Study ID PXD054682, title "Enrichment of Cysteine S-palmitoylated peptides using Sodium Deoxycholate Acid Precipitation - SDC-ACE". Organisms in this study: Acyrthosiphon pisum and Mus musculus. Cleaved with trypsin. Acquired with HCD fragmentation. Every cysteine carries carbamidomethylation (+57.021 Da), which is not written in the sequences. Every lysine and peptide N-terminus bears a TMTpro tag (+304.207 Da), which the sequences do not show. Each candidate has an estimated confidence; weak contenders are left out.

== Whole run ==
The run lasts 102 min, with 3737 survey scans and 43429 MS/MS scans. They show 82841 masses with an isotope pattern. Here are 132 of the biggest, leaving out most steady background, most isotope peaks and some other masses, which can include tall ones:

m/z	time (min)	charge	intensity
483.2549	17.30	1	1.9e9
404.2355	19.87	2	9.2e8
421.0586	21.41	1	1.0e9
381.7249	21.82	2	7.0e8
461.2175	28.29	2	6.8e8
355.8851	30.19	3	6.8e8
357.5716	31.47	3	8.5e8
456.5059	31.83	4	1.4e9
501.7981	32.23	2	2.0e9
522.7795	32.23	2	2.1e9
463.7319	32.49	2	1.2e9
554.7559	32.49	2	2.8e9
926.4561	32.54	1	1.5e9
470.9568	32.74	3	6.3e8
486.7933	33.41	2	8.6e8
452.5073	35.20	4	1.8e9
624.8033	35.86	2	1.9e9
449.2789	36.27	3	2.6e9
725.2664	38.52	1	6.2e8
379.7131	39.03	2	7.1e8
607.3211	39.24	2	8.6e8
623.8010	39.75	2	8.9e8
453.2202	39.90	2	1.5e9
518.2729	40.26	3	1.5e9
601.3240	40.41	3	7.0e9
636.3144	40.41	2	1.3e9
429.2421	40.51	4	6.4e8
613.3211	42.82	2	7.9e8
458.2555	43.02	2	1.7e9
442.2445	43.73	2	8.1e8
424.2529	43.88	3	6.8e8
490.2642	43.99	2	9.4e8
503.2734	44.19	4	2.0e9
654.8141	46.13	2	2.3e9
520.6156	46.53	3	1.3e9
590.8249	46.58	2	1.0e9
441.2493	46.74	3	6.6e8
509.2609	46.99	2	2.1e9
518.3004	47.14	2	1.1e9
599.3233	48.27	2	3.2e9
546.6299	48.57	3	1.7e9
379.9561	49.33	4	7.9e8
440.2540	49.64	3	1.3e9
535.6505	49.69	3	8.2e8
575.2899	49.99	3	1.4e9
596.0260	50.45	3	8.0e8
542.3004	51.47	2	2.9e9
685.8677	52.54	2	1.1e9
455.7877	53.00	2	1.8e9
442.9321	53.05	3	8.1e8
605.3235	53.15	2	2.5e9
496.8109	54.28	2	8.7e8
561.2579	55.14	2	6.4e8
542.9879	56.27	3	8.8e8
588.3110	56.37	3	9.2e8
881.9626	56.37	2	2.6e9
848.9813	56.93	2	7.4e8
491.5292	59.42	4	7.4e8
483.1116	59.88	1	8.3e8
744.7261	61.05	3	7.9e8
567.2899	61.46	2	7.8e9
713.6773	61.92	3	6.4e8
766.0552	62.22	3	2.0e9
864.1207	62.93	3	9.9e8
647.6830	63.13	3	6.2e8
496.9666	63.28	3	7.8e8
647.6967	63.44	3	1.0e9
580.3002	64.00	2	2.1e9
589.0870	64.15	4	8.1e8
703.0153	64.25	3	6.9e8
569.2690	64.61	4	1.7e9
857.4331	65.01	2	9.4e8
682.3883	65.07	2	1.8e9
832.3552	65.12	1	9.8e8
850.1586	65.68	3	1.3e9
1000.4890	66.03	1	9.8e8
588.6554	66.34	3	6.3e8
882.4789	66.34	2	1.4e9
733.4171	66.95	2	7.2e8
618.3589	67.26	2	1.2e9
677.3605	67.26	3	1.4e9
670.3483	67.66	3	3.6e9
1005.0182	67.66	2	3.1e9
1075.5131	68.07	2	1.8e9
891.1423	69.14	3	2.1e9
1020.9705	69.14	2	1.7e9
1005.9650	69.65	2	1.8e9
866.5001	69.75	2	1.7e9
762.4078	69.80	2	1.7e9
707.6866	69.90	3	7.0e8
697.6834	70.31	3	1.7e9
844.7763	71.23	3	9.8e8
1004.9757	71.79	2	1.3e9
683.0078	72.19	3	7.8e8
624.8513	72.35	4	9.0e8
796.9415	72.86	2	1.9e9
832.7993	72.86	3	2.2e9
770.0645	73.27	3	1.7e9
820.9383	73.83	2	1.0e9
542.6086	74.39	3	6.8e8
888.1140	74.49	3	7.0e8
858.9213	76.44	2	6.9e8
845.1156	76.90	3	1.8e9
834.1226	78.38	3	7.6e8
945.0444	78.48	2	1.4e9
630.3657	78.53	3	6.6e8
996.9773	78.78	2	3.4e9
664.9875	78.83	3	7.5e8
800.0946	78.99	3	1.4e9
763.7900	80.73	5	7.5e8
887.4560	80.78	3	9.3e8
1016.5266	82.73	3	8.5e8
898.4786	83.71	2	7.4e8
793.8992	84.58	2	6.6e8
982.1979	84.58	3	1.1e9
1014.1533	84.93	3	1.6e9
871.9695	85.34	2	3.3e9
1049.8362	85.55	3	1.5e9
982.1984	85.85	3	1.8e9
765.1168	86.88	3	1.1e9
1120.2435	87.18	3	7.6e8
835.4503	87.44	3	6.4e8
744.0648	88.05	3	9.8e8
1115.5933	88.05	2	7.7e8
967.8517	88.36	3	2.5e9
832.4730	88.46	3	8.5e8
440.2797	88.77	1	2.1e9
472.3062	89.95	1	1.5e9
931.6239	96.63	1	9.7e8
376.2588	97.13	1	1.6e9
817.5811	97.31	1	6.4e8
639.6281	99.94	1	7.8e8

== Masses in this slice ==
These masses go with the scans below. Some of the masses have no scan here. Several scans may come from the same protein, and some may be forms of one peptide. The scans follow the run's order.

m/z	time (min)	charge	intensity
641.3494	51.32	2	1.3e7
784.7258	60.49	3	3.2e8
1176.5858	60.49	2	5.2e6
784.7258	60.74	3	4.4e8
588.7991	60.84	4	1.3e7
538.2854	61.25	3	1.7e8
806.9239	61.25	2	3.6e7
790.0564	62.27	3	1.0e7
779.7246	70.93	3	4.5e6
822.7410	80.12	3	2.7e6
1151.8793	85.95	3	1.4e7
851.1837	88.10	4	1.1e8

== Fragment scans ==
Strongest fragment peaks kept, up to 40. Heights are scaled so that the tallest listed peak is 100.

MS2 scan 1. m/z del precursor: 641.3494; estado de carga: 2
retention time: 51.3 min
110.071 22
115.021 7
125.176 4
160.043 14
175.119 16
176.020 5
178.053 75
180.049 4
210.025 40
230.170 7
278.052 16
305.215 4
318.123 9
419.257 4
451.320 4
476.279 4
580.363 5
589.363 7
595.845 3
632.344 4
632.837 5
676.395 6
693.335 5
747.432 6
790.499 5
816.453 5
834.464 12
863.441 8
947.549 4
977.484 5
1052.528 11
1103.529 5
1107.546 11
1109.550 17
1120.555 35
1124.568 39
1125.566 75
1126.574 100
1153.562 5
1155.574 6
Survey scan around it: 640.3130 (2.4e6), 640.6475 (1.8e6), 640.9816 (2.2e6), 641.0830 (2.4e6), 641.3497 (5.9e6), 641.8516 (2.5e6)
Hits:
* NGLSASLCR (0.99)
Protein: Mitochondrial dicarboxylate carrier (Slc25a10, Q9QZD8)
Peak identities: 175.119 = y1, 305.215 = whole tag, 318.123 = y2-NH3, 419.257 = b1, 476.279 = b2, 589.363 = b3, 632.344 = p-H2O^2+, 632.837 = p-NH3^2+, 676.395 = b4, 693.335 = y6, 747.432 = b5, 816.453 = b6-H2O, 834.464 = b6, 863.441 = y8, 947.549 = b7

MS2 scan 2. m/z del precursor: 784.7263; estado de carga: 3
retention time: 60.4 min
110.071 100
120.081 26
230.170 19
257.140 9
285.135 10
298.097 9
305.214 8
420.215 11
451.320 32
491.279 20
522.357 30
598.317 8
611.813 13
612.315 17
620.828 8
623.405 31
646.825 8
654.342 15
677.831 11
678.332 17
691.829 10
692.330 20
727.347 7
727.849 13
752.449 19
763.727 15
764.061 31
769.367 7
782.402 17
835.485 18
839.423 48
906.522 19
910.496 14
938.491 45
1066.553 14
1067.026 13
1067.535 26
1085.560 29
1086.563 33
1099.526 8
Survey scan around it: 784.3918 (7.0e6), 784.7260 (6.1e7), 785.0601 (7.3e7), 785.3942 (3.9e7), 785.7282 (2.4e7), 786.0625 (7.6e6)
Hits:
* GEYQGVFHCAM(+15.99)ETAK (0.99)
Protein: Mitochondrial dicarboxylate carrier (Slc25a10, Q9QZD8)
Peak identities: 110.071 = imm. H, 120.081 = imm. F, 257.140 = internal FH-CO, 285.135 = internal FH, 298.097 = internal HC, 305.214 = whole tag, 451.320 = y1, 491.279 = b2, 522.357 = y2, 611.813 = b8^2+, 612.315 = b8^2+ isotope, 623.405 = y3, 654.342 = b3, 691.829 = b9^2+, 727.347 = b10^2+, 752.449 = y4, 782.402 = b4, 835.485 = y5-CH4SO, 839.423 = b5, 906.522 = y6-CH4SO, 910.496 = a6, 938.491 = b6, 1066.553 = y7-CH4SO, 1085.560 = b7, 1086.563 = b7 isotope

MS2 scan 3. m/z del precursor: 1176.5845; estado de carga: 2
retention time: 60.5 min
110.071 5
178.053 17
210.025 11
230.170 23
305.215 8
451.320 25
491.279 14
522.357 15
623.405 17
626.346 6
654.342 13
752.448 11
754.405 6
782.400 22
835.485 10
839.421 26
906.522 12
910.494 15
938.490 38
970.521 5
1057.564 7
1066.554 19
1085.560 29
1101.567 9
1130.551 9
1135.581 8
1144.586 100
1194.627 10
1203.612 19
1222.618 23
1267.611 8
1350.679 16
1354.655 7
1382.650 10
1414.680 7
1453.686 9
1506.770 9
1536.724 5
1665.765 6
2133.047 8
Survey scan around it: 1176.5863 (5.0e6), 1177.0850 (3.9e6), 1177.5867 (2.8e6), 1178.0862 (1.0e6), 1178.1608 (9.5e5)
The same neutral mass as scan 2, in a different charge state and at about the same time. Shared peaks include that scan's b4, b5, b6, b7, y1, y2, y3 and y4.
Hits:
* GEYQGVFHCAM(+15.99)ETAK (0.99)
Protein: Mitochondrial dicarboxylate carrier (Slc25a10, Q9QZD8)
Peak identities: 110.071 = imm. H, 305.215 = whole tag, 451.320 = y1, 491.279 = b2, 522.357 = y2, 623.405 = y3, 626.346 = a3, 654.342 = b3, 752.448 = y4, 754.405 = a4, 782.400 = b4, 835.485 = y5-CH4SO, 839.421 = b5, 906.522 = y6-CH4SO, 910.494 = a6, 938.490 = b6, 970.521 = y6, 1057.564 = a7, 1066.554 = y7-CH4SO, 1085.560 = b7, 1130.551 = y7, 1144.586 = p-CH4SO^2+, 1194.627 = a8, 1203.612 = y8-CH4SO, 1222.618 = b8, 1267.611 = y8, 1350.679 = y9-CH4SO, 1354.655 = a9, 1382.650 = b9, 1414.680 = y9, 1453.686 = b10, 1506.770 = y11-CH4SO, 1536.724 = b11-CH4SO, 1665.765 = b12-CH4SO

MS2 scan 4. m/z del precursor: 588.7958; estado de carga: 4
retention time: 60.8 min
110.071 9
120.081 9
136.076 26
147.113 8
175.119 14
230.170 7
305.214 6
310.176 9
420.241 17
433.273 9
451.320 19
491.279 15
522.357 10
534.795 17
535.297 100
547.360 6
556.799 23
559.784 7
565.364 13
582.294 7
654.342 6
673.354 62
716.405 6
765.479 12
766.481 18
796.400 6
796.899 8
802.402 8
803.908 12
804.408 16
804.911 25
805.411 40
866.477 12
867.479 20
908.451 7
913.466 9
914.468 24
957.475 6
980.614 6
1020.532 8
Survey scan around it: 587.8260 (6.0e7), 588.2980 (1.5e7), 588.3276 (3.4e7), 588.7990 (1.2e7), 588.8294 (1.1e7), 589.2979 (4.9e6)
The same neutral mass as scan 3, at another charge and at about the same time. Recurring here: scan 3's b2, b3, y1 and y2.
Hits:
* GEYQGVFHCAM(+15.99)ETAK (0.90)
Protein: Mitochondrial dicarboxylate carrier (Slc25a10, Q9QZD8)
Peak identities: 110.071 = imm. H, 120.081 = imm. F, 136.076 = imm. Y, 305.214 = whole tag, 451.320 = y1, 491.279 = b2, 522.357 = y2, 654.342 = b3

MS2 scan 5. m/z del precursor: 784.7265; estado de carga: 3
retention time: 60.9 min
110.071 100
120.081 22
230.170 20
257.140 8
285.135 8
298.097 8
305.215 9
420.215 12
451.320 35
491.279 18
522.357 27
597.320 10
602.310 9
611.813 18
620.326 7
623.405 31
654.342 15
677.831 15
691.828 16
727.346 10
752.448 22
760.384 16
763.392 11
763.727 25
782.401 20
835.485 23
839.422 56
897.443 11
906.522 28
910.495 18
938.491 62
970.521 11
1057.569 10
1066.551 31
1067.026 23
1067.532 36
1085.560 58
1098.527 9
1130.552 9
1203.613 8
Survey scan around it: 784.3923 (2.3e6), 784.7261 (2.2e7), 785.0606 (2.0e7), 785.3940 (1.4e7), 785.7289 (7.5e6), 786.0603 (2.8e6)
Same precursor as scan 2. Shared peaks include scan 2's b7, b8^2+, b9^2+, b10^2+, y1, y2, y3 and y4.
Hits:
* GEYQGVFHCAM(+15.99)ETAK (0.99)
Protein: Mitochondrial dicarboxylate carrier (Slc25a10, Q9QZD8)
Peak identities: 110.071 = imm. H, 120.081 = imm. F, 257.140 = internal FH-CO, 285.135 = internal FH, 298.097 = internal HC, 305.215 = whole tag, 451.320 = y1, 491.279 = b2, 522.357 = y2, 611.813 = b8^2+, 623.405 = y3, 654.342 = b3, 691.828 = b9^2+, 727.346 = b10^2+, 752.448 = y4, 763.392 = p-CH4SO^3+, 763.727 = p-CH4SO^3+ isotope, 782.401 = b4, 835.485 = y5-CH4SO, 839.422 = b5, 906.522 = y6-CH4SO, 910.495 = a6, 938.491 = b6, 970.521 = y6, 1057.569 = a7, 1066.551 = y7-CH4SO, 1085.560 = b7, 1130.552 = y7, 1203.613 = y8-CH4SO

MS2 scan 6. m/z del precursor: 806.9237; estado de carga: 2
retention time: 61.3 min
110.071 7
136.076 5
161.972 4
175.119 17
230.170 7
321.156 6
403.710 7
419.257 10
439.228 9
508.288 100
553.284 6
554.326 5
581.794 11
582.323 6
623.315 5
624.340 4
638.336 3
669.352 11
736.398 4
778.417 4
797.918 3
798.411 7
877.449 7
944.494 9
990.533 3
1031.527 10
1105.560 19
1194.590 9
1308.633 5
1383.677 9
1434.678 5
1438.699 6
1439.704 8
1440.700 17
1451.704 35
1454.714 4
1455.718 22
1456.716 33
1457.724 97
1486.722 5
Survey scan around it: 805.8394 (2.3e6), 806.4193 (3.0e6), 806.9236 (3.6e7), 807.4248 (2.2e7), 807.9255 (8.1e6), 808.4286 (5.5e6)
Hits:
* NYSHALDGLYR (0.99)
Protein: Mitochondrial dicarboxylate carrier (Slc25a10, Q9QZD8)
Peak identities: 110.071 = imm. H, 136.076 = imm. Y, 175.119 = y1, 321.156 = y2-NH3, 419.257 = b1, 439.228 = b5^2+, 508.288 = y4, 553.284 = b7^2+, 554.326 = a2, 581.794 = b8^2+, 582.323 = b2, 623.315 = y5, 638.336 = b9^2+, 669.352 = b3, 736.398 = y6, 797.918 = p-H2O^2+, 798.411 = p-NH3^2+, 877.449 = b5, 944.494 = y8, 990.533 = b6, 1031.527 = y9, 1105.560 = b7, 1194.590 = y10

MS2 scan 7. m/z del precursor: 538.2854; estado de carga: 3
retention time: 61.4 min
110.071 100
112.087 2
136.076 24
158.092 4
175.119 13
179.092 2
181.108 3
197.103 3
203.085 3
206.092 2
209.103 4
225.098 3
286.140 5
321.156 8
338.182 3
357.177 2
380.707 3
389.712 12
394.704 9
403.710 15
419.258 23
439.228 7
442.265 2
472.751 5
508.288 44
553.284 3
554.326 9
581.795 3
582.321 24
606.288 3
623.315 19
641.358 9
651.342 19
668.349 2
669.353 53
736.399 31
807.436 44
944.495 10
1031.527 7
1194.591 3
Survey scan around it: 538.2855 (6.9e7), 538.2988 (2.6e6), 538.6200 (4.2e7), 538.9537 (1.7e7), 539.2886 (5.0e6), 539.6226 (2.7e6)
The same neutral mass as scan 6, in a different charge state and at about the same time. Shared peaks include that scan's b8^2+, y1, y4, y5, y6, y8, y9 and y10.
Hits:
* NYSHALDGLYR (0.99)
Protein: Mitochondrial dicarboxylate carrier (Slc25a10, Q9QZD8)
Peak identities: 110.071 = imm. H, 112.087 = imm. R-NH3, 136.076 = imm. Y, 158.092 = y1-NH3, 175.119 = y1, 181.108 = internal HA-CO, 197.103 = internal SH-CO, 209.103 = internal HA, 225.098 = internal SH, 286.140 = internal LDG, 321.156 = y2-NH3, 338.182 = y2, 357.177 = internal ALDG, 394.704 = b4-H2O^2+, 403.710 = b4^2+, 419.258 = b1, 439.228 = b5^2+, 472.751 = y8^2+, 508.288 = y4, 553.284 = b7^2+, 554.326 = a2, 581.795 = b8^2+, 582.321 = b2, 606.288 = y5-NH3, 623.315 = y5, 641.358 = a3, 651.342 = b3-H2O, 669.353 = b3, 736.399 = y6, 807.436 = y7, 944.495 = y8, 1031.527 = y9, 1194.591 = y10

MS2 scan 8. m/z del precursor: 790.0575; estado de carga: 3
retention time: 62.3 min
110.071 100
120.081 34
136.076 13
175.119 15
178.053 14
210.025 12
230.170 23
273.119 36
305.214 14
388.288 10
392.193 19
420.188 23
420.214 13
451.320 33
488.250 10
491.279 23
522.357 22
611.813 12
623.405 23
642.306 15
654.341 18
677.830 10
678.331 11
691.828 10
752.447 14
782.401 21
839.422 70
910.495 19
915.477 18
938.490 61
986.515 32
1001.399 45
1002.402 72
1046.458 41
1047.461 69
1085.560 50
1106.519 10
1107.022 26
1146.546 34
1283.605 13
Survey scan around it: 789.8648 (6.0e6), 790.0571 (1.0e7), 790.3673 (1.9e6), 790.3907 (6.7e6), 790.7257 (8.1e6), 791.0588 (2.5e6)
Relative to scan 5, this peptide measures about 15.99 Da heavier. Recurring here: that scan's b6, b7, b8^2+, b9^2+, y1, y2, y3 and y4. Shifted by that mass: scan 5's y6 to 986.515, y7 to 1146.546.
Hits:
* GEYQGVFHCAM(+31.99)ETAK (0.90)
Protein: Mitochondrial dicarboxylate carrier (Slc25a10, Q9QZD8)
Peak identities: 110.071 = imm. H, 120.081 = imm. F, 136.076 = imm. Y, 305.214 = whole tag, 451.320 = y1, 491.279 = b2, 522.357 = y2, 611.813 = b8^2+, 623.405 = y3, 642.306 = y8^2+, 654.341 = b3, 691.828 = b9^2+, 752.447 = y4, 782.401 = b4, 839.422 = b5, 910.495 = a6, 915.477 = y5, 938.490 = b6, 986.515 = y6, 1085.560 = b7, 1146.546 = y7, 1283.605 = y8

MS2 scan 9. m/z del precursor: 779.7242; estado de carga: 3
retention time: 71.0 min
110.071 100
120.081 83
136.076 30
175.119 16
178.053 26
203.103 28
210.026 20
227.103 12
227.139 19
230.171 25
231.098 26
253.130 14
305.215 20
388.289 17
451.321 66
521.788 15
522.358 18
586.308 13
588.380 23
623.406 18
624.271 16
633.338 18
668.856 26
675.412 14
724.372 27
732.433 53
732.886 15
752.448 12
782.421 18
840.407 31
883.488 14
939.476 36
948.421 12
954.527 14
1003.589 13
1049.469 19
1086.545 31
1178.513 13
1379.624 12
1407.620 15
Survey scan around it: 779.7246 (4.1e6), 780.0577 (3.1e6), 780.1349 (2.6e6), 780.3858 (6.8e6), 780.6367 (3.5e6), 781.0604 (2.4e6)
Against scan 3, this peptide measures about 15.00 Da lighter. Recurring here: scan 3's y1, y2, y3 and y4.
Hits:
* GEYQ(+0.98)GVFHCAMETAK (0.90)
Protein: Mitochondrial dicarboxylate carrier (Slc25a10, Q9QZD8)
Peak identities: 110.071 = imm. H, 120.081 = imm. F, 136.076 = imm. Y, 203.103 = internal ET-CO, 231.098 = internal ET, 305.215 = whole tag, 451.321 = y1, 522.358 = y2, 623.406 = y3, 752.448 = y4, 840.407 = b5, 883.488 = y5, 939.476 = b6, 954.527 = y6, 1086.545 = b7

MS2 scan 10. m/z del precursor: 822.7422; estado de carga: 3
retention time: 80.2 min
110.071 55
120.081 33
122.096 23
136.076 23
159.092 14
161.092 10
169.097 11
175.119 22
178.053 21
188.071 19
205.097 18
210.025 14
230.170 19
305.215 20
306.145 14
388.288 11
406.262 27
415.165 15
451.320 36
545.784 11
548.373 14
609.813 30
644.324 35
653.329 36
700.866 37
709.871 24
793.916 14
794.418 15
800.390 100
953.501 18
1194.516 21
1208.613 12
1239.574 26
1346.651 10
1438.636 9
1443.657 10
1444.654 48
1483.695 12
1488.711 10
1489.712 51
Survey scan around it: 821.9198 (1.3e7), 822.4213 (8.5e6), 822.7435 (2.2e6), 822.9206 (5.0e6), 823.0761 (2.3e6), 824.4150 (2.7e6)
Hits:
* QYQASAHQSIPAMDQLSTW (0.90)
Protein: Acyl-CoA dehydrogenase family member 11 (Acad11, Q80XL6)
Peak identities: 110.071 = imm. H, 136.076 = imm. Y, 159.092 = imm. W, 205.097 = y1, 305.215 = whole tag, 306.145 = y2, 415.165 = internal PAMD, 545.784 = b7^2+, 609.813 = b8^2+, 644.324 = b9-H2O^2+, 653.329 = b9^2+, 700.866 = b10-H2O^2+, 709.871 = b10^2+, 793.916 = b12^2+, 794.418 = b12^2+ isotope, 953.501 = b6

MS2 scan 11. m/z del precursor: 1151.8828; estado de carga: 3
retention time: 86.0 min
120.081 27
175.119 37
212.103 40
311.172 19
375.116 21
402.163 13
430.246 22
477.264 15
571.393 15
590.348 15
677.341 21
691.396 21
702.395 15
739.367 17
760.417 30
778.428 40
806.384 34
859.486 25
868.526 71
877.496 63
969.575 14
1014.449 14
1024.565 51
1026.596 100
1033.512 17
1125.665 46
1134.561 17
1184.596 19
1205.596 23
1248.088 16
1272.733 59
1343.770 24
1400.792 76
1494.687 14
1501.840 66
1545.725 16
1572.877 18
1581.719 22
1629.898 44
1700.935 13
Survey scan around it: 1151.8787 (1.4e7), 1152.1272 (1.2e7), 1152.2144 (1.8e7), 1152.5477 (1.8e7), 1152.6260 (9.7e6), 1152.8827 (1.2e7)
Hits:
* GDITSVFCMTEP(+15.99)NVSSSDATNIECTIQR as its M+1 isotope (0.45)
* GDITSVFCM(+15.99)TEPNVSSSDATNIECTIQR as its M+1 isotope (0.45)
* something unlisted (0.10)
Protein: Acyl-CoA dehydrogenase family member 11 (Acad11, Q80XL6)
Peak identities, taking the likeliest candidate: 120.081 = imm. F, 175.119 = y1, 402.163 = internal DATN, 477.264 = b2, 590.348 = b3, 677.341 = y5, 691.396 = b4, 760.417 = b5-H2O, 778.428 = b5, 806.384 = y6, 859.486 = b6-H2O, 877.496 = b6, 1024.565 = b7, 1033.512 = y8, 1134.561 = y9, 1184.596 = b8, 1205.596 = y10, 1494.687 = y13, 1545.725 = b11, 1581.719 = y14

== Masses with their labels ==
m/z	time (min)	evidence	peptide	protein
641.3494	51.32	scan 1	NGLSASLCR	Slc25a10
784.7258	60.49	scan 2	GEYQGVFHCAM(+15.99)ETAK	Slc25a10
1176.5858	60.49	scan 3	GEYQGVFHCAM(+15.99)ETAK	Slc25a10
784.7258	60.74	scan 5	GEYQGVFHCAM(+15.99)ETAK	Slc25a10
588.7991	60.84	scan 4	GEYQGVFHCAM(+15.99)ETAK	Slc25a10
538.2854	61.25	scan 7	NYSHALDGLYR	Slc25a10
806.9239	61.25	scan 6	NYSHALDGLYR	Slc25a10
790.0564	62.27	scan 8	GEYQGVFHCAM(+31.99)ETAK	Slc25a10
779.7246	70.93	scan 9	GEYQ(+0.98)GVFHCAMETAK	Slc25a10
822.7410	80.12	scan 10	QYQASAHQSIPAMDQLSTW	Acad11
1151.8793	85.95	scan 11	GDITSVFCMTEP(+15.99)NVSSSDATNIECTIQR as its M+1 isotope (site uncertain)	Acad11
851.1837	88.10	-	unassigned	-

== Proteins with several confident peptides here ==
- Scans 1, 2, 3, 4, 5, 6, 7, 8 and 9: 3 peptides of Mitochondrial dicarboxylate carrier (Slc25a10, Q9QZD8). These scans cover residues 61-69, 139-149 and 231-245 of its 287 residues.
- Scans 10 and 11: 2 peptides of Acyl-CoA dehydrogenase family member 11 (Acad11, Q80XL6). These scans cover residues 184-202 and 497-524 of its 779 residues.